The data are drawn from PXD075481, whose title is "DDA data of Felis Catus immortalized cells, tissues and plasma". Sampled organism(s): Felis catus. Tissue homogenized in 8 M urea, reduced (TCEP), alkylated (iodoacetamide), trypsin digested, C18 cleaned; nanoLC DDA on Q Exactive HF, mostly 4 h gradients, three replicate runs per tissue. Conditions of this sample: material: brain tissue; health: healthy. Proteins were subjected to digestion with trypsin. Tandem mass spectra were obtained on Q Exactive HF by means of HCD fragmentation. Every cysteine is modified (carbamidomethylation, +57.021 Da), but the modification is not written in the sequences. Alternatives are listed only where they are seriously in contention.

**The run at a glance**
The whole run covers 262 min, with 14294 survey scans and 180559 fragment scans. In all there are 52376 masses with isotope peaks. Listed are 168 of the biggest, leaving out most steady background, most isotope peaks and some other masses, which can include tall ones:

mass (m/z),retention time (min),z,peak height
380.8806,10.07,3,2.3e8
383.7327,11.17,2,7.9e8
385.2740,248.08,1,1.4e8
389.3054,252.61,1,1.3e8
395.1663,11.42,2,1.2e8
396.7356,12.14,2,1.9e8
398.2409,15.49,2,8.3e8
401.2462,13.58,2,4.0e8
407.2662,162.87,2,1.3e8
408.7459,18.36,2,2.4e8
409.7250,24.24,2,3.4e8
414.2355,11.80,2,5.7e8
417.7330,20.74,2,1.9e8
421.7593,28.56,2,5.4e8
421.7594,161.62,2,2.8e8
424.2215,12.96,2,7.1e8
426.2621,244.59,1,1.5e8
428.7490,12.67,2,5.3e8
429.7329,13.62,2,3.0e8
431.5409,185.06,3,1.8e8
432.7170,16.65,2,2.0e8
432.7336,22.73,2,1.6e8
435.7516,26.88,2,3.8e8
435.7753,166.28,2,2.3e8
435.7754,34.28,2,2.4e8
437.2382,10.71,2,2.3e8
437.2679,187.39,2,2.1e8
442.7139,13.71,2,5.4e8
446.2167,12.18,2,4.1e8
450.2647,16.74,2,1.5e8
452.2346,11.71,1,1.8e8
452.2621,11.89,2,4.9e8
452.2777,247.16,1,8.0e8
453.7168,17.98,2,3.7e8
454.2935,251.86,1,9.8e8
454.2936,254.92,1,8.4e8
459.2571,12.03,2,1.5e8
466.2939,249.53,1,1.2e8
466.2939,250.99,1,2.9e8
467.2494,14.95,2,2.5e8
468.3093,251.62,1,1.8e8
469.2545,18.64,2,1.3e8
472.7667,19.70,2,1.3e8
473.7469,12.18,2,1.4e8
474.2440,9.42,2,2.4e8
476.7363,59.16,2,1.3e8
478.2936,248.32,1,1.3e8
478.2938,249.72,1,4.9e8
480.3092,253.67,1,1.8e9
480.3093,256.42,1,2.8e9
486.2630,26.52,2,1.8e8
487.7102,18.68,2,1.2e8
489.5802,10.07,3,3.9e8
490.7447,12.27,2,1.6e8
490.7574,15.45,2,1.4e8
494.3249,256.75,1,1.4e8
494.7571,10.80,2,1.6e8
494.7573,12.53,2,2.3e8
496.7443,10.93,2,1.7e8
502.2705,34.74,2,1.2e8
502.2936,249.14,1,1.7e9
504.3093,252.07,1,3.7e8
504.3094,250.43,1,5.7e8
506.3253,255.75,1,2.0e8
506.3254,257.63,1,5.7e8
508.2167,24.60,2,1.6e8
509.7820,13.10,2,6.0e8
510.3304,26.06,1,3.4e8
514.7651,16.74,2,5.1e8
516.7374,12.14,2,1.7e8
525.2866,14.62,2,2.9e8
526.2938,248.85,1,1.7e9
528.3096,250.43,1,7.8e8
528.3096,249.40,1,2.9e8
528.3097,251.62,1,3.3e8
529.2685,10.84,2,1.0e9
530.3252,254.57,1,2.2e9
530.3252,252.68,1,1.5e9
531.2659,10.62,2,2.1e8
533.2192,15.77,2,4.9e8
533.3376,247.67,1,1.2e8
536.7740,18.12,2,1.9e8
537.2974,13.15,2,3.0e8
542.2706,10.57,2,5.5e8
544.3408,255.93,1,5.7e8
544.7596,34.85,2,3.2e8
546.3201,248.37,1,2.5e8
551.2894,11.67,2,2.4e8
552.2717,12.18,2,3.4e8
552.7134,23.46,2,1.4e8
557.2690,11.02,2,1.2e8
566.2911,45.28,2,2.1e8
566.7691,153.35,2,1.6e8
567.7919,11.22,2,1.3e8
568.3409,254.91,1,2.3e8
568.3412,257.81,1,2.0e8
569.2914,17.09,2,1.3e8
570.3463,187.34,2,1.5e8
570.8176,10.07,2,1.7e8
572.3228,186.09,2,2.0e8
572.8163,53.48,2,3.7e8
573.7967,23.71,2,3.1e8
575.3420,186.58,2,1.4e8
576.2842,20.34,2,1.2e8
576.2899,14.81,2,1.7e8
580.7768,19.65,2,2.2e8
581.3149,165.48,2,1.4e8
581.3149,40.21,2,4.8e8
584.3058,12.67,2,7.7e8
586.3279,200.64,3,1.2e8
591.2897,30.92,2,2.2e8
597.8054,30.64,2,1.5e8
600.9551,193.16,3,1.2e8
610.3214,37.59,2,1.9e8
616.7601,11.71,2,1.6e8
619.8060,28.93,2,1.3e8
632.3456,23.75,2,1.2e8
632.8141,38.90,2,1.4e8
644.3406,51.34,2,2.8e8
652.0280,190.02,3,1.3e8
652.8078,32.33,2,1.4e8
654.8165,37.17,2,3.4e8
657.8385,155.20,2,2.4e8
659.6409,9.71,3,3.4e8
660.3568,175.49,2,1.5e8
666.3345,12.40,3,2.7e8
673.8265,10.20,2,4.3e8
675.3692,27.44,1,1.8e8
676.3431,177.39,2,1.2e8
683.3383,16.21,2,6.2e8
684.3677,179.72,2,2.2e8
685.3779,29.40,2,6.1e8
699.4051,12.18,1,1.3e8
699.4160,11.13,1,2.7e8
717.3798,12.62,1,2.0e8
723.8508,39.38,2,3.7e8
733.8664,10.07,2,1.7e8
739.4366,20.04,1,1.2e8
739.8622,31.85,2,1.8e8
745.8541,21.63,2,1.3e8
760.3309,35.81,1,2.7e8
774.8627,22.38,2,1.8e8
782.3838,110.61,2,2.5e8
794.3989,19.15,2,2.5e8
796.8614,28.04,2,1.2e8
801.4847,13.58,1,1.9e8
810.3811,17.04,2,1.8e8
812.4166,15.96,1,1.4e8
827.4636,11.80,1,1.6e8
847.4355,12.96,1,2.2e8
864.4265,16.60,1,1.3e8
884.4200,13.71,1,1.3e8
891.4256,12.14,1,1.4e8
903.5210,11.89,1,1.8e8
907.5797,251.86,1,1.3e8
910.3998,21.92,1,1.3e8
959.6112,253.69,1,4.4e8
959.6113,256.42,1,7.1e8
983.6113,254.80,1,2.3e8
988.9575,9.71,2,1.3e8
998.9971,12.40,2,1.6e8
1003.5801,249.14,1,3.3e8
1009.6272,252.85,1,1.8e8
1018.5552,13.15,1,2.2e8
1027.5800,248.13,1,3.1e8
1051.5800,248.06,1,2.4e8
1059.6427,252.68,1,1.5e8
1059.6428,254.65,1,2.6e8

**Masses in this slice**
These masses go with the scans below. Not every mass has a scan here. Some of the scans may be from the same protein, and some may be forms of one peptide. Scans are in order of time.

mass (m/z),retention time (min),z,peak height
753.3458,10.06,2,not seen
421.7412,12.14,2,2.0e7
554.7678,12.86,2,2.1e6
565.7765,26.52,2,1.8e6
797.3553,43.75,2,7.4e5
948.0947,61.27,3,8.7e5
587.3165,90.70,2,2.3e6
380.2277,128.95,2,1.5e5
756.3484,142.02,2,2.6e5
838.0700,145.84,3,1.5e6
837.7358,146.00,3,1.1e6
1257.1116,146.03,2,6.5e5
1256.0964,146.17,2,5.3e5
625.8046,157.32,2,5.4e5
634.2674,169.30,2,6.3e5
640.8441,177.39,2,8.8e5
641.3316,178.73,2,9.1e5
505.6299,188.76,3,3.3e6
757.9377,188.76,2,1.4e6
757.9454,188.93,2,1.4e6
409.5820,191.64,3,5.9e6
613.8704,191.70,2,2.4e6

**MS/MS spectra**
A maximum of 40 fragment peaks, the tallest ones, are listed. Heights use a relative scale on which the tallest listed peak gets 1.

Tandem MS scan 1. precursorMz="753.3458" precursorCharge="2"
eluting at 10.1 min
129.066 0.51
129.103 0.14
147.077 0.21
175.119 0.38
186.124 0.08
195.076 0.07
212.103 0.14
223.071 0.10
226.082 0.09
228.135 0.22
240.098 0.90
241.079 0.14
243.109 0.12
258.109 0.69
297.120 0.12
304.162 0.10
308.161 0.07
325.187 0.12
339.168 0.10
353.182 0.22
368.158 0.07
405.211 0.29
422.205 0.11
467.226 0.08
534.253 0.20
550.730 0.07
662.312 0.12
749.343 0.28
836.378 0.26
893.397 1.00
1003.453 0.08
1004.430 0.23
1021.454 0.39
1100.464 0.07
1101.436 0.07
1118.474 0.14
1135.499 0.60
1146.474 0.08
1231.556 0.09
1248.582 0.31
Marked peaks:
  175.119 y1
  304.162 y2
  405.211 y3
  534.253 y4
  662.312 y5
  749.343 y6
  836.378 y7
  893.397 y8
  1021.454 y9
  1135.499 y10
  1248.582 y11
  258.109 b2
  1003.453 y9-H2O
  1004.430 y9-NH3
  1118.474 y10-NH3
  1231.556 y11-NH3
  240.098 b2-H2O
  241.079 b2-NH3
  353.182 b3-H2O
  467.226 b4-H2O
  228.135 internal LN
  243.109 internal NQ
Candidate peptides: {"EQLNQGSSQETER": 0.99}
From: Secretogranin-2 (SCG2, A0ABI7XXW6)

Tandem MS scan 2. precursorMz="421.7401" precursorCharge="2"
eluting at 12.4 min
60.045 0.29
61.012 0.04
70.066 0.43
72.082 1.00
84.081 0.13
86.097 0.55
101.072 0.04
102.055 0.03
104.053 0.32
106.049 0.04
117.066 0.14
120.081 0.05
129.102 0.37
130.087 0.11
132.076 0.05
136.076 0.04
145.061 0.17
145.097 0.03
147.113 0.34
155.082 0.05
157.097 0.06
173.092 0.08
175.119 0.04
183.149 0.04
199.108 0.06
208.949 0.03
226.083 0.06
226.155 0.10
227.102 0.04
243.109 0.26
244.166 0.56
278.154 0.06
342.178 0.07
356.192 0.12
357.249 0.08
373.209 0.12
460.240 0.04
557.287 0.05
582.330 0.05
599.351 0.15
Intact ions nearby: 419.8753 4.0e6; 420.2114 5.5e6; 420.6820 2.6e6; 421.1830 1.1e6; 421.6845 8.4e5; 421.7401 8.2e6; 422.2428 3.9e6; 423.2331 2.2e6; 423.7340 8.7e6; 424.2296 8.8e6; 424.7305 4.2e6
Marked peaks:
  147.113 y1
  244.166 y2
  357.249 y3
  599.351 y5
  145.061 b2
  129.102 y1-H2O
  130.087 y1-NH3
  226.155 y2-H2O
  582.330 y5-NH3
  60.045 a1
  117.066 a2
  157.097 internal GV
  243.109 internal NQ
  342.178 internal VNQ
  356.192 internal NQL
  70.066 Imm-P
  72.082 Imm-V
  84.081 Imm-K-NH3
  86.097 Imm-L/I
  101.072 Imm-Q
Candidate peptides: {"SGVNQLPK": 0.99}
From: Secretogranin-2 (SCG2, A0ABI7XXW6)

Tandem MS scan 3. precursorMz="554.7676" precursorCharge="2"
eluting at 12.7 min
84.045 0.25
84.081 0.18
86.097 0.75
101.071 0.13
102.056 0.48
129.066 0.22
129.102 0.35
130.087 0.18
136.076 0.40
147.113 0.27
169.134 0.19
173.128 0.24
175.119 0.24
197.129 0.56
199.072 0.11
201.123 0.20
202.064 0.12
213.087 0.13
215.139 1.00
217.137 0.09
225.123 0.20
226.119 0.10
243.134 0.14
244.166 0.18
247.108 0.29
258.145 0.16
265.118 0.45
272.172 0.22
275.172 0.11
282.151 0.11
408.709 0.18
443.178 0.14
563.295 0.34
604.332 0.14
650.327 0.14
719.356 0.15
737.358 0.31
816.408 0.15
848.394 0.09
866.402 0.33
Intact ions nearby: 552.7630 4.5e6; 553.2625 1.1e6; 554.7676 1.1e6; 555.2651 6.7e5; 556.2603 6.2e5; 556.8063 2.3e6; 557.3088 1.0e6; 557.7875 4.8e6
Marked peaks:
  175.119 y1
  563.295 y4
  282.151 y4^2+
  650.327 y5
  737.358 y6
  866.402 y7
  243.134 b2
  848.394 y7-H2O
  225.123 b2-H2O
  102.056 a1
  215.139 a2
  226.119 internal PQ
  84.045 Imm-E-H2O
  86.097 Imm-L/I
  101.071 Imm-Q
  136.076 Imm-Y
Candidate peptides: {"EIESSPQYR": 0.90}
From: Sm domain-containing protein (ATXN2L, A0ABI7Z3K6)

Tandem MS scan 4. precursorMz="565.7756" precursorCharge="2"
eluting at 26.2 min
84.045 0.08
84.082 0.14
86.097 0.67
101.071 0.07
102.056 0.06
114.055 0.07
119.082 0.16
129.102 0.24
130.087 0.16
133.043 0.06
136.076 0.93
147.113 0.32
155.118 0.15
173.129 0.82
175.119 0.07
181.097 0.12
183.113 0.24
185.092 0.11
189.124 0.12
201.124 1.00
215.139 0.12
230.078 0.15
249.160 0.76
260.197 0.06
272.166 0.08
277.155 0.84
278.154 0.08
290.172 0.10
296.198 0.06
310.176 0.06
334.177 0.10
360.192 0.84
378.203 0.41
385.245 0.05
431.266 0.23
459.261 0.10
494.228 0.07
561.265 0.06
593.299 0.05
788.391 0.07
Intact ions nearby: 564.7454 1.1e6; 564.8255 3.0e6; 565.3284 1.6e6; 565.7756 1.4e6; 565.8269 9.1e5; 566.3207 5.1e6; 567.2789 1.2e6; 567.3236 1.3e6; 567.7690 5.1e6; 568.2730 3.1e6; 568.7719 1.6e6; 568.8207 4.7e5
Marked peaks:
  175.119 y1
  561.265 y5
  788.391 y7
  230.078 b2
  84.045 Imm-E-H2O
  86.097 Imm-L/I
  102.056 Imm-E
Candidate peptides: {"DNINIDEAAR": 0.90}
From: Ras-related protein Rab (A0ABI7WV51)

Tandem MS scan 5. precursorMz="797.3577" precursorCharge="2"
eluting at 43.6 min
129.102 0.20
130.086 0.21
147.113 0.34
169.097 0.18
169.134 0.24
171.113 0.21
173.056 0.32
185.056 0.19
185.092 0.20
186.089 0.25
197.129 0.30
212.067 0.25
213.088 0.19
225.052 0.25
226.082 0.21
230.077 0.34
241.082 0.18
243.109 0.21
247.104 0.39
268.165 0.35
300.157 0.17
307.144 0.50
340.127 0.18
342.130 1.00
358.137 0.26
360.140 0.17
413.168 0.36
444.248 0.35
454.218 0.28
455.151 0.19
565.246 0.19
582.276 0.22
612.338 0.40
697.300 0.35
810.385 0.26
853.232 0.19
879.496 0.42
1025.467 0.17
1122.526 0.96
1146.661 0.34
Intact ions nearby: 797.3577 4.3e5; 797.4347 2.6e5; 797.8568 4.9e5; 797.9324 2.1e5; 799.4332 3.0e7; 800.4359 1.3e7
Marked peaks:
  147.113 y1
  307.144 y2
  582.276 y4
  697.300 y5
  810.385 y6
  1025.467 y8
  1122.526 y9
  173.056 b2
  230.077 b3
  358.137 b4
  129.102 y1-H2O
  130.086 y1-NH3
  565.246 y4-NH3
  212.067 b3-H2O
  340.127 b4-H2O
  455.151 b5-NH3
  185.092 internal PS
  186.089 internal GQ
  243.109 internal QN
Candidate peptides: {"DGGQNPSQLDQFCK": 0.99}
From: Ras-related protein Rab (A0ABI7WV51)

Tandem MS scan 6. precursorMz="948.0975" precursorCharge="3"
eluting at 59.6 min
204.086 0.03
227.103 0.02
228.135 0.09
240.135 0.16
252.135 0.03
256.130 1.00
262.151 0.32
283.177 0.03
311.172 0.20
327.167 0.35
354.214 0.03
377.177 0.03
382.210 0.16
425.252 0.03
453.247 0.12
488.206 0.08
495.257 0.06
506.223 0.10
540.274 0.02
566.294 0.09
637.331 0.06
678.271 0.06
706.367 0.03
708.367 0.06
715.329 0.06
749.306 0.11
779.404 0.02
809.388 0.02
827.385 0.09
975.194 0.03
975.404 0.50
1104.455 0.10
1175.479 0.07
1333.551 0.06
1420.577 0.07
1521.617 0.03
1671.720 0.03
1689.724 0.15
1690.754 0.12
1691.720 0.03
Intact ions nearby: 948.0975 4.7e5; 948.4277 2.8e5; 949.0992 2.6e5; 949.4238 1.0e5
Marked peaks:
  262.151 y2
  377.177 y3
  506.223 y4
  678.271 y6
  749.306 y7
  975.404 y9
  488.206 y9^2+
  1104.455 y10
  1175.479 y11
  1333.551 y13
  1420.577 y14
  1521.617 y15
  1689.724 y17
  256.130 b3
  327.167 b4
  495.257 b6
  566.294 b7
  637.331 b8
  708.367 b9
  779.404 b10
  1671.720 y17-H2O
  228.135 a3
  227.103 internal EP
  240.135 internal AAP
  311.172 internal AAAP
  382.210 internal PAAAA
  453.247 internal PAAAAA
Candidate peptides: {"(+42.01)-AAAAPAAAAASSEAPATSGTAEPEAGDEDSR": 0.99}
From: RAS p21 protein activator 2 (RASA2, A0ABI7XPC6)

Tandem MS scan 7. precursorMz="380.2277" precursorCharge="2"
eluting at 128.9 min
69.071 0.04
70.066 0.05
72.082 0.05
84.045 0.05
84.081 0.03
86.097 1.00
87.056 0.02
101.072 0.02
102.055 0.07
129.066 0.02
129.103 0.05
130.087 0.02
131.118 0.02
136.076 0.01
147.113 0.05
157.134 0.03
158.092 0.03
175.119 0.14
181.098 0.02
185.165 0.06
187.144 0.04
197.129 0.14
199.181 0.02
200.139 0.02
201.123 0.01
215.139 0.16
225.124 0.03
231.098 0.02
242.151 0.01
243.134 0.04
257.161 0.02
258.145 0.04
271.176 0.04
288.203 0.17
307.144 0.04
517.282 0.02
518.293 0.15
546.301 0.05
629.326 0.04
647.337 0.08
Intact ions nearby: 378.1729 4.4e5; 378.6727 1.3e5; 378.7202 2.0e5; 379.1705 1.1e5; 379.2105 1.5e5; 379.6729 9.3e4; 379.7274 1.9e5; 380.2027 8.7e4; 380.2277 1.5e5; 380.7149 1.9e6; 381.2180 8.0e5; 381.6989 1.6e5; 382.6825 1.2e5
Marked peaks:
  147.113 y1
  215.139 b2
  129.103 y1-H2O
  130.087 y1-NH3
  629.326 y6-NH3
  197.129 b2-H2O
  187.144 a2
  72.082 Imm-V
  84.045 Imm-Q-NH3
  84.081 Imm-K-NH3
  86.097 Imm-L/I
  87.056 Imm-N
  101.072 Imm-Q
Candidate peptides: {"LTQVNGK": 0.40}
From: Protein-serine/threonine kinase (PDK4, A0ABI7WAR2), if the peptide is right

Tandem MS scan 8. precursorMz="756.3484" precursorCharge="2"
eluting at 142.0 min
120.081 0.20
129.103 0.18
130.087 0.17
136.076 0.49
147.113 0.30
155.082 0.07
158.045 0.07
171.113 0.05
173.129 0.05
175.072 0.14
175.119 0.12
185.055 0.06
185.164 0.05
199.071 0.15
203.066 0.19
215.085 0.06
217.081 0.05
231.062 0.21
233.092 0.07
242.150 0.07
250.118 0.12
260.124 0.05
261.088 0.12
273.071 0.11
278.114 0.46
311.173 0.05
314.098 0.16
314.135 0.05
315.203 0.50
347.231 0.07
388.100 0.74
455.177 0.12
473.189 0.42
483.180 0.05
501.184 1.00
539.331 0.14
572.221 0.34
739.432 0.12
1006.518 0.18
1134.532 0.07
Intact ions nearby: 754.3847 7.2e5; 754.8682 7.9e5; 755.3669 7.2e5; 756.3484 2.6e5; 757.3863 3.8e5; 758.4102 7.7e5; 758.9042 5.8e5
Marked peaks:
  147.113 y1
  347.231 y3
  1006.518 y9
  203.066 b2
  129.103 y1-H2O
  130.087 y1-NH3
  185.055 b2-H2O
  314.098 b3-H2O
  175.072 a2
  120.081 Imm-F
Candidate peptides: {"DSESSPNDFSVSLK": 0.85}
From: Cytoplasmic protein (NCK1, A0ABI7Z6D3)

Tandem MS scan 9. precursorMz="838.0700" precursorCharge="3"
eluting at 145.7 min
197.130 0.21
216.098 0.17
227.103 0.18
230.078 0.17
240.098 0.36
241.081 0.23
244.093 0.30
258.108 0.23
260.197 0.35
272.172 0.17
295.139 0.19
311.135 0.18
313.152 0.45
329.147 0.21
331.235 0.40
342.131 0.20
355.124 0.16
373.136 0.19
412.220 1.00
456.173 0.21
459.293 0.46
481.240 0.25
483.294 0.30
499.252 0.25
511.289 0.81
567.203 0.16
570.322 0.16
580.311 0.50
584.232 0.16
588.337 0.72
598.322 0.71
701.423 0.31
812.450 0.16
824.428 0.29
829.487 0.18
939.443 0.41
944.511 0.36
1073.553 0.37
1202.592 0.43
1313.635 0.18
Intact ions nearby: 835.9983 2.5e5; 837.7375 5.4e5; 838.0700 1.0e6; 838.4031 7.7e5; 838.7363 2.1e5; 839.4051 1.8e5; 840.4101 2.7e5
Marked peaks:
  260.197 y2
  331.235 y3
  459.293 y4
  588.337 y5
  701.423 y6
  829.487 y7
  944.511 y8
  1073.553 y9
  1202.592 y10
  197.130 b2
  412.220 b4
  511.289 b5
  598.322 b6
  939.443 b9
  570.322 y5-H2O
  812.450 y7-NH3
  1313.635 y11-NH3
  580.311 b6-H2O
  483.294 a5
  216.098 internal SQ
  227.103 internal PE
  230.078 internal DN
  240.098 internal QE-H2O
  244.093 internal DQ
  258.108 internal QE
  295.139 internal PSQ-H2O
  311.135 internal EQA-H2O
  313.152 internal PSQ
  329.147 internal EQA
  342.131 internal PED
  355.124 internal EDQ-H2O
  373.136 internal EDQ
  456.173 internal PEDN
  499.252 internal QIEQ
  584.232 internal PEDNQ
Candidate peptides: {"VPSQVSPEDNQQEEDQIEQAIK as its M+1 isotope": 0.90, "VPSQVSPEDN(+0.98)QQEEDQIEQAIK": 0.05}
From: Secretogranin-2 (SCG2, A0ABI7XXW6)

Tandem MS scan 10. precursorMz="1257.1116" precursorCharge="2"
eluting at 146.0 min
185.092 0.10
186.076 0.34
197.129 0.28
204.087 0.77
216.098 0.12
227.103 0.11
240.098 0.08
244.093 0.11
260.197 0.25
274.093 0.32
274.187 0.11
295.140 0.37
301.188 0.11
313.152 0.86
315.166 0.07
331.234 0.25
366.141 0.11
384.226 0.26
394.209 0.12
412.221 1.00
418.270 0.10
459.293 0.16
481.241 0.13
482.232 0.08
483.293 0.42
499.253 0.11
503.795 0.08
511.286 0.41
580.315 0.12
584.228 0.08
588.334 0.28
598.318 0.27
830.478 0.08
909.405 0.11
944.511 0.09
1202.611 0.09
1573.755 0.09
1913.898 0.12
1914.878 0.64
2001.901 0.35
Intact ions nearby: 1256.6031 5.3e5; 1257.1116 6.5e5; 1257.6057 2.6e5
Marked peaks:
  260.197 y2
  331.234 y3
  459.293 y4
  588.334 y5
  944.511 y8
  1202.611 y10
  1573.755 y13
  909.405 y15^2+
  1914.878 y16
  2001.901 y17
  197.129 b2
  412.221 b4
  511.286 b5
  598.318 b6
  394.209 b4-H2O
  580.315 b6-H2O
  384.226 a4
  483.293 a5
  185.092 internal PS
  216.098 internal SQ
  227.103 internal PE
  244.093 internal N(+0.98)Q
  295.140 internal PSQ-H2O
  313.152 internal PSQ
  315.166 internal SQV
  499.253 internal QIEQ
Candidate peptides: {"VPSQVSPEDN(+0.98)QQEEDQIEQAIK as its M+1 isotope": 0.60, "VPSQVSPEDNQ(+0.98)QEEDQIEQAIK as its M+1 isotope": 0.15, "VPSQVSPEDNQQ(+0.98)EEDQIEQAIK as its M+1 isotope": 0.15}
From: Secretogranin-2 (SCG2, A0ABI7XXW6)

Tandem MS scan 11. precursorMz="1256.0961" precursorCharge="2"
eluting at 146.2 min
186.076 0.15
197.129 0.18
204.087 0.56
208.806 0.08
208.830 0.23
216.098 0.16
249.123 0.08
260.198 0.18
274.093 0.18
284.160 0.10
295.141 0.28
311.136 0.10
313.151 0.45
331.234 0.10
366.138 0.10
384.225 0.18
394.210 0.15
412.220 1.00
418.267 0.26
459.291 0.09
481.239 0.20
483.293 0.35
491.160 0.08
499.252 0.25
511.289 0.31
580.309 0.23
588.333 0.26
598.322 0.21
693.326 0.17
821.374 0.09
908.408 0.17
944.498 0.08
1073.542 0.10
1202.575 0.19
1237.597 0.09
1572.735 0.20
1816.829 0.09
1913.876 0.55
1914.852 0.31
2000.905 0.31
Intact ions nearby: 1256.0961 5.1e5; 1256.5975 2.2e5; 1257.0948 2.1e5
Marked peaks:
  260.198 y2
  331.234 y3
  459.291 y4
  588.333 y5
  944.498 y8
  1073.542 y9
  1202.575 y10
  1572.735 y13
  1816.829 y15
  1913.876 y16
  2000.905 y17
  197.129 b2
  284.160 b3
  412.220 b4
  511.289 b5
  598.322 b6
  394.210 b4-H2O
  580.309 b6-H2O
  384.225 a4
  483.293 a5
  216.098 internal SQ
  295.141 internal PSQ-H2O
  313.151 internal PSQ
  499.252 internal QIEQ
Candidate peptides: {"VPSQVSPEDNQQEEDQIEQAIK": 0.99}
From: Secretogranin-2 (SCG2, A0ABI7XXW6)

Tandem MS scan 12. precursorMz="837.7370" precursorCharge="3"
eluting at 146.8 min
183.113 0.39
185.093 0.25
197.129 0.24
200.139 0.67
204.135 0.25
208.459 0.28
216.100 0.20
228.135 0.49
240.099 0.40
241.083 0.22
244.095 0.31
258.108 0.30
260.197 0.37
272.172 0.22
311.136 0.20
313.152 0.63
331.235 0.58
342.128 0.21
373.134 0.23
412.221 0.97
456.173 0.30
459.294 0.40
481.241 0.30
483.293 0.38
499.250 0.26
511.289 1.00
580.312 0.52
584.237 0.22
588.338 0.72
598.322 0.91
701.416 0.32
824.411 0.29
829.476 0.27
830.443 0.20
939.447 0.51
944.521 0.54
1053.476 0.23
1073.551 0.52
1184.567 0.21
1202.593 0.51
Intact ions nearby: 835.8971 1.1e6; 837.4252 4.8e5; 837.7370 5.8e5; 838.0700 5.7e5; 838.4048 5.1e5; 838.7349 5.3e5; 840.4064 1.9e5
The same neutral mass as scan 11, at another charge. The peaks in common include that scan's b5, b6, y2, y3, y4, y5, y9 and y10.
Marked peaks:
  260.197 y2
  331.235 y3
  459.294 y4
  588.338 y5
  701.416 y6
  829.476 y7
  944.521 y8
  1073.551 y9
  1202.593 y10
  197.129 b2
  412.221 b4
  511.289 b5
  598.322 b6
  824.411 b8
  939.447 b9
  1053.476 b10
  1184.567 y10-H2O
  580.312 b6-H2O
  483.293 a5
  185.093 internal PS
  200.139 internal QV-CO
  216.100 internal SQ
  228.135 internal QV
  240.099 internal QE-H2O
  244.095 internal DQ
  258.108 internal QE
  313.152 internal PSQ
  342.128 internal PED
  373.134 internal EDQ
  456.173 internal PEDN
  499.250 internal QIEQ
  584.237 internal PEDNQ
Candidate peptides: {"VPSQVSPEDNQQEEDQIEQAIK": 0.98}
From: Secretogranin-2 (SCG2, A0ABI7XXW6)

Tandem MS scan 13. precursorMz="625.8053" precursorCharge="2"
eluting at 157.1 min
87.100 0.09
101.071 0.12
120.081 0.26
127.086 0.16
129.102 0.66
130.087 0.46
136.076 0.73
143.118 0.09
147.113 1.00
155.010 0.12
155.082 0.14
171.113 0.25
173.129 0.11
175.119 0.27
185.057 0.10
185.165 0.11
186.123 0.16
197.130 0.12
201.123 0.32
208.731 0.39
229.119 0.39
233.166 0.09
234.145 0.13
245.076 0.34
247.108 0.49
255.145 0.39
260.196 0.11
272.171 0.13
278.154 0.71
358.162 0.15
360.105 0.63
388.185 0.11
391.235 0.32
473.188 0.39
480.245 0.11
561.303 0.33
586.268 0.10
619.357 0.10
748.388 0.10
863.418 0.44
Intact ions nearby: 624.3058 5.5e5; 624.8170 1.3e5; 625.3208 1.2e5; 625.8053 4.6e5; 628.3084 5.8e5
Marked peaks:
  147.113 y1
  278.154 y2
  391.235 y3
  619.357 y5
  748.388 y6
  863.418 y7
  388.185 b3
  129.102 y1-H2O
  130.087 y1-NH3
  480.245 y8-NH3^2+
  247.108 a2
  201.123 internal LD-CO
  229.119 internal LD
  245.076 internal DE
  358.162 internal LDE
  360.105 internal DED
  473.188 internal LDED
  101.071 Imm-Q
  136.076 Imm-Y
Candidate peptides: {"(-17.03)-QYLDEDLLMK": 0.99}
From: Secretogranin-2 (SCG2, A0ABI7XXW6)

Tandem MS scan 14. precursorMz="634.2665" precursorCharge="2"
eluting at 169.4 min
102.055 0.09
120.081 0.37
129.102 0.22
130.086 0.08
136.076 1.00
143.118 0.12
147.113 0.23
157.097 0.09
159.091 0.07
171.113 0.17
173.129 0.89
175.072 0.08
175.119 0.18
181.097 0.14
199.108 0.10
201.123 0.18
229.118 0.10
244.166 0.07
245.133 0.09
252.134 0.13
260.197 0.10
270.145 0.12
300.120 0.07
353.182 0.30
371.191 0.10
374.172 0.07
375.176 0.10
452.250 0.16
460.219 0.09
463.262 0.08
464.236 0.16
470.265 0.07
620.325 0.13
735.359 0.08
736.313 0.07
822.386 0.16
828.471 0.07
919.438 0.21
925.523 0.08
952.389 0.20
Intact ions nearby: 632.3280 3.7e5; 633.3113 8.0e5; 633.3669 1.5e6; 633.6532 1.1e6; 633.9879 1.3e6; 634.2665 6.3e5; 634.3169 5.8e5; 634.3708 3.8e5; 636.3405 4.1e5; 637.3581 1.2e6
Marked peaks:
  175.119 y1
  736.313 y5
  952.389 y7
  175.072 a2
  102.055 Imm-E
  159.091 Imm-W
Candidate peptides: {"DSLSEDEWMR": 0.90}
From: Secretogranin-2 (SCG2, A0ABI7XXW6)

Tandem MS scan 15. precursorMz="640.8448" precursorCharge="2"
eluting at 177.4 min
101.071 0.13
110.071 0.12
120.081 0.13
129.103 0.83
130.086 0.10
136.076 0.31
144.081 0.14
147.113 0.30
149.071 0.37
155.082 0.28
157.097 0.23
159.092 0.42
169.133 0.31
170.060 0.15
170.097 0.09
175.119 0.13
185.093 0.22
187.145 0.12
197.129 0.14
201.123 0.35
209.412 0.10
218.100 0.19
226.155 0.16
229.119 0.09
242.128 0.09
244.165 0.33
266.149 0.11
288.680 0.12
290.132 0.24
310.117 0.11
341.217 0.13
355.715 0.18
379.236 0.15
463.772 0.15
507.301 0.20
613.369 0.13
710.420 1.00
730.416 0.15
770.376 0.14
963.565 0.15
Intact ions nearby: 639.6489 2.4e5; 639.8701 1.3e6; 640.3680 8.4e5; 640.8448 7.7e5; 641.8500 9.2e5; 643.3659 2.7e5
Marked peaks:
  147.113 y1
  613.369 y6
  710.420 y7
  355.715 y7^2+
  963.565 y10
  129.103 y1-H2O
  130.086 y1-NH3
  201.123 y2-NH3
  290.132 a2
  266.149 internal PPA
  379.236 internal PPAI
  159.092 Imm-W
Candidate peptides: {"WMGPVPPAINAK": 0.90}
From: Glutathione S-transferase kappa (GSTK1, A0ABI7Y9Q5)

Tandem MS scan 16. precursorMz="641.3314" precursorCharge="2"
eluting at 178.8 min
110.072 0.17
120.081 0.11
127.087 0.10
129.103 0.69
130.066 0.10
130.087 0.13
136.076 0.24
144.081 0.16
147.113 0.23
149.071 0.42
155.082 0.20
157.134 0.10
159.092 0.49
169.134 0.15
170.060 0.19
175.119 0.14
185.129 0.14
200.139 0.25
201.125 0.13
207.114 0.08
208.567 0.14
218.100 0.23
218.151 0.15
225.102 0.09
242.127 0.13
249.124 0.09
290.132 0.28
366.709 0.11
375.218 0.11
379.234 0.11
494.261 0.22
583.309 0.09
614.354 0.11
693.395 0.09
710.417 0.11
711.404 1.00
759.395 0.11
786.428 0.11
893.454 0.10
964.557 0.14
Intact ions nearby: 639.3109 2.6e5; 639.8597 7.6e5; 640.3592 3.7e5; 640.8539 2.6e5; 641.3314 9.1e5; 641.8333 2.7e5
Compared with scan 15, the neutral mass is about 0.97 Da heavier. Shared peaks include that scan's y1. Shifted by that mass: that scan's y6 to 614.354, y7 to 711.404, y10 to 964.557.
Marked peaks:
  147.113 y1
  218.151 y2
  614.354 y6
  711.404 y7
  964.557 y10
  129.103 y1-H2O
  130.087 y1-NH3
  200.139 y2-H2O
  201.125 y2-NH3
  290.132 a2
  379.234 internal PPAI
  494.261 internal PPAIN(+0.98)
  159.092 Imm-W
Candidate peptides: {"WMGPVPPAIN(+0.98)AK": 0.85}
From: Glutathione S-transferase kappa (GSTK1, A0ABI7Y9Q5)

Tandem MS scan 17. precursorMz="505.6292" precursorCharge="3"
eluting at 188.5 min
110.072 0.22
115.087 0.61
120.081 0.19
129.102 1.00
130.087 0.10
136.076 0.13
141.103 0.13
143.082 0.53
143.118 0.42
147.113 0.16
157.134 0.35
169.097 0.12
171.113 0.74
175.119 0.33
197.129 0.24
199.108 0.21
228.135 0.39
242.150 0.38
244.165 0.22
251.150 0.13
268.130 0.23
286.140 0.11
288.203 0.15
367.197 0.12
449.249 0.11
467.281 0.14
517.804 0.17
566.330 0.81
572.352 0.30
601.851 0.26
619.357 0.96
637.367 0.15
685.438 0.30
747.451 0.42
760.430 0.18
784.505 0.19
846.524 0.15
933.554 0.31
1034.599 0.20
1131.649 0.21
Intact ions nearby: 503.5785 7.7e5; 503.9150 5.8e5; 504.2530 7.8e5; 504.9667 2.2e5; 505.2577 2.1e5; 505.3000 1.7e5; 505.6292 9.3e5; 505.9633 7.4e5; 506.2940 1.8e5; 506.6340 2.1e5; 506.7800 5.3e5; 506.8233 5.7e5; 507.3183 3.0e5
Marked peaks:
  175.119 y1
  619.357 y5
  747.451 y6
  846.524 y7
  933.554 y8
  467.281 y8^2+
  1034.599 y9
  517.804 y9^2+
  1131.649 y10
  566.330 y10^2+
  601.851 y11^2+
  637.367 y12^2+
  143.082 b2
  242.150 b3
  115.087 a2
  141.103 internal AP-CO
  143.118 internal AV-CO
  169.097 internal AP
  171.113 internal AV
  199.108 internal PT
  268.130 internal PTS-H2O
  286.140 internal PTS
  120.081 Imm-F
Candidate peptides: {"AAVAAPTSVKPIFSR": 0.99}
From: NADH dehydrogenase [ubiquinone] 1 alpha subcomplex subunit 6 (NDUFA6, A0ABI7ZHZ0)

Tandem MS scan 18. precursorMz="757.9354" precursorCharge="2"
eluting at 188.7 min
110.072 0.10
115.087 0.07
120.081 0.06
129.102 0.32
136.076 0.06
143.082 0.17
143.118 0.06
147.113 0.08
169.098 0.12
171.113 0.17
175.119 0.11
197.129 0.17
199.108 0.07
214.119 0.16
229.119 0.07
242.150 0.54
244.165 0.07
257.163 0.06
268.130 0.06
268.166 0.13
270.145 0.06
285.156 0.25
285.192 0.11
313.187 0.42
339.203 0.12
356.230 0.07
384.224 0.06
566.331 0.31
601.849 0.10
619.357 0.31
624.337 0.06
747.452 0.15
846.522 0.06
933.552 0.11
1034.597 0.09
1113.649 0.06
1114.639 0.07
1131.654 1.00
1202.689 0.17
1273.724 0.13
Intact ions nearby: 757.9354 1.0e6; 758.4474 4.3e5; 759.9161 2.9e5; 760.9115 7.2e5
The same neutral mass as scan 17, in a different charge state and at about the same time. The peaks in common include scan 17's y5, y6, y7, y8, y9, y10, y10^2+ and y11^2+.
Marked peaks:
  175.119 y1
  619.357 y5
  747.452 y6
  846.522 y7
  933.552 y8
  1034.597 y9
  1131.654 y10
  566.331 y10^2+
  1202.689 y11
  601.849 y11^2+
  1273.724 y12
  143.082 b2
  242.150 b3
  313.187 b4
  384.224 b5
  1113.649 y10-H2O
  115.087 a2
  285.192 a4
  356.230 a5
  143.118 internal AV-CO
  169.098 internal AP
  171.113 internal AV
  199.108 internal PT
  270.145 internal APT
  339.203 internal VAAP
  120.081 Imm-F
Candidate peptides: {"AAVAAPTSVKPIFSR": 0.99}
From: NADH dehydrogenase [ubiquinone] 1 alpha subcomplex subunit 6 (NDUFA6, A0ABI7ZHZ0)

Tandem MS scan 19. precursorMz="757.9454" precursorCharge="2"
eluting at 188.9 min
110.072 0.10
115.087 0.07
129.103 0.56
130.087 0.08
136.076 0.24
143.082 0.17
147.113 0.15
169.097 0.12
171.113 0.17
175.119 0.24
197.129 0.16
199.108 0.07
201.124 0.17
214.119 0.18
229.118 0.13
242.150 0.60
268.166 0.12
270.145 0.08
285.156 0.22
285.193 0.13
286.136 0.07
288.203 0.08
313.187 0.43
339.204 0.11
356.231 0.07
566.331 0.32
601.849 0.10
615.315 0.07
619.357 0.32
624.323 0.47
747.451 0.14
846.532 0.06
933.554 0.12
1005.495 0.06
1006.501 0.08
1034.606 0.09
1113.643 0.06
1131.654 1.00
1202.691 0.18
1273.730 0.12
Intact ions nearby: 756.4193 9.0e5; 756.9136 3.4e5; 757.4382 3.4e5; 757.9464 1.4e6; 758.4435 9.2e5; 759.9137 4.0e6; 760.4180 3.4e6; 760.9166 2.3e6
The same neutral mass as scan 17, at another charge and at about the same time. Recurring here: that scan's y1, y5, y6, y8, y9, y10, y10^2+ and y11^2+.
Marked peaks:
  175.119 y1
  619.357 y5
  747.451 y6
  933.554 y8
  1034.606 y9
  1131.654 y10
  566.331 y10^2+
  1202.691 y11
  601.849 y11^2+
  1273.730 y12
  143.082 b2
  242.150 b3
  313.187 b4
  1113.643 y10-H2O
  115.087 a2
  285.193 a4
  169.097 internal AP
  171.113 internal AV
  199.108 internal PT
  270.145 internal APT
  339.204 internal VAAP
Candidate peptides: {"AAVAAPTSVKPIFSR": 0.99}
From: NADH dehydrogenase [ubiquinone] 1 alpha subcomplex subunit 6 (NDUFA6, A0ABI7ZHZ0)

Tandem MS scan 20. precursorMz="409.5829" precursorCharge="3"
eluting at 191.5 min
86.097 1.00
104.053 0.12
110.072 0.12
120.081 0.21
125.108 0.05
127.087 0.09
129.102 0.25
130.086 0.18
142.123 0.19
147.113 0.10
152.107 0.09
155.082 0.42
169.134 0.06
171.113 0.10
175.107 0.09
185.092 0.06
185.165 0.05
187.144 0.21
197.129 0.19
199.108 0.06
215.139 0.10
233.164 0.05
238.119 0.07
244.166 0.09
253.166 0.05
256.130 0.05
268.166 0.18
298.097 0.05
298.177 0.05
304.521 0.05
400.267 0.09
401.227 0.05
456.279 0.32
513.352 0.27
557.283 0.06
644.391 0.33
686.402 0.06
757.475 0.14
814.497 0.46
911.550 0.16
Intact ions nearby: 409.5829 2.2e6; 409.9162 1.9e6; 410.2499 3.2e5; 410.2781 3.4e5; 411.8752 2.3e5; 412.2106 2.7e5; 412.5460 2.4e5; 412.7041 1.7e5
Marked peaks:
  147.113 y1
  244.166 y2
  400.267 y3
  513.352 y4
  644.391 y5
  757.475 y6
  814.497 y7
  911.550 y8
  456.279 y8^2+
  304.521 y8^3+
  215.139 b2
  129.102 y1-H2O
  130.086 y1-NH3
  197.129 b2-H2O
  298.177 b3-H2O
  187.144 a2
  127.087 internal PG-CO
  155.082 internal PG
  171.113 internal GL
  199.108 internal TP
  238.119 internal TPG-H2O
  256.130 internal TPG
  268.166 internal PGL
  86.097 Imm-L/I
  104.053 Imm-M
Candidate peptides: {"LTTPGLMIRPK": 0.99}
From: Sodium/potassium-transporting ATPase subunit beta (ATP1B2, A0ABI8AA82)

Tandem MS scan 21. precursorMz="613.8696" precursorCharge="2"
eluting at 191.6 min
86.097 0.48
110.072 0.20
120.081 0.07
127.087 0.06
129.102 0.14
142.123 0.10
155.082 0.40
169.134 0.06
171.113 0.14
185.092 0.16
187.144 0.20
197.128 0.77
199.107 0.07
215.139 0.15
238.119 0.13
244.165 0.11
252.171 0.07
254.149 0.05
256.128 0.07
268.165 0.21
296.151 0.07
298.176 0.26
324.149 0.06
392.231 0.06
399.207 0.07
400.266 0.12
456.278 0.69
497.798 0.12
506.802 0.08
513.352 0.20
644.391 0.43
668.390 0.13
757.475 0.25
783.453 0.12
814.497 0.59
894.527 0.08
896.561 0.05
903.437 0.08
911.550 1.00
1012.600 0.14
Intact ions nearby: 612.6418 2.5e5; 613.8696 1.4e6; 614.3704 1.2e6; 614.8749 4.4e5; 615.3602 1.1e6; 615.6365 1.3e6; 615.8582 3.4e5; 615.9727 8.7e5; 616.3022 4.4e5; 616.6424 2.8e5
Same neutral mass as scan 20, at another charge and at about the same time. The peaks in common include scan 20's y2, y3, y4, y5, y6, y7, y8 and y8^2+.
Marked peaks:
  244.165 y2
  400.266 y3
  513.352 y4
  644.391 y5
  757.475 y6
  814.497 y7
  911.550 y8
  456.278 y8^2+
  1012.600 y9
  506.802 y9^2+
  215.139 b2
  129.102 y1-H2O
  894.527 y8-NH3
  497.798 y9-H2O^2+
  197.128 b2-H2O
  298.176 b3-H2O
  187.144 a2
  127.087 internal PG-CO
  155.082 internal PG
  171.113 internal GL
  199.107 internal TP
  238.119 internal TPG-H2O
  256.128 internal TPG
  268.165 internal PGL
  399.207 internal PGLM
  668.390 internal PGLMIR
  86.097 Imm-L/I
Candidate peptides: {"LTTPGLMIRPK": 0.99}
From: Sodium/potassium-transporting ATPase subunit beta (ATP1B2, A0ABI8AA82)

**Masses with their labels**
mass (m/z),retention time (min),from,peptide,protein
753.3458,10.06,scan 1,EQLNQGSSQETER,SCG2
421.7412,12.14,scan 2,SGVNQLPK,SCG2
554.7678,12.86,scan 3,EIESSPQYR,ATXN2L
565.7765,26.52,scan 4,DNINIDEAAR,Ras-related protein Rab (A0ABI7WV51)
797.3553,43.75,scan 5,DGGQNPSQLDQFCK,Ras-related protein Rab (A0ABI7WV51)
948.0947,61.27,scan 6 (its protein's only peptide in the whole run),(+42.01)-AAAAPAAAAASSEAPATSGTAEPEAGDEDSR,RASA2 (rests on one peptide)
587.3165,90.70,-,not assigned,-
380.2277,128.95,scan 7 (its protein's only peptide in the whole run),LTQVNGK (only a guess),"PDK4, if the peptide is right (rests on one peptide)"
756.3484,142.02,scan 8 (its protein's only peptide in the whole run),DSESSPNDFSVSLK,NCK1 (rests on one peptide)
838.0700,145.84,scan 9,VPSQVSPEDNQQEEDQIEQAIK as its M+1 isotope,SCG2
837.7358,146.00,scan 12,VPSQVSPEDNQQEEDQIEQAIK,SCG2
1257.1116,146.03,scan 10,VPSQVSPEDN(+0.98)QQEEDQIEQAIK as its M+1 isotope (uncertain),SCG2
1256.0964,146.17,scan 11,VPSQVSPEDNQQEEDQIEQAIK,SCG2
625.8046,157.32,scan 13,(-17.03)-QYLDEDLLMK,SCG2
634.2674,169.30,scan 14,DSLSEDEWMR,SCG2
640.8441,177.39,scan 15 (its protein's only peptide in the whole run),WMGPVPPAINAK,GSTK1 (rests on one peptide)
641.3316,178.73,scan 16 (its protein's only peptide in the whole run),WMGPVPPAIN(+0.98)AK,GSTK1 (rests on one peptide)
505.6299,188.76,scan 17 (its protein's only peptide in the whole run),AAVAAPTSVKPIFSR,NDUFA6 (rests on one peptide)
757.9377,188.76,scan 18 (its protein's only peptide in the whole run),AAVAAPTSVKPIFSR,NDUFA6 (rests on one peptide)
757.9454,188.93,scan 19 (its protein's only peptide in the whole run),AAVAAPTSVKPIFSR,NDUFA6 (rests on one peptide)
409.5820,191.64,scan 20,LTTPGLMIRPK,ATP1B2
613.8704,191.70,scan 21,LTTPGLMIRPK,ATP1B2

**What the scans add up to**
- Scans 1, 2, 9, 10, 11, 12, 13 and 14: 5 peptides of Secretogranin-2 (SCG2, A0ABI7XXW6). These scans cover residues 167-176, 536-543, 590-624 and 646-655 of its 680 residues.
- Scans 4 and 5: 2 peptides of Ras-related protein Rab (A0ABI7WV51). These scans cover residues 291-304 and 318-327 of its 366 residues.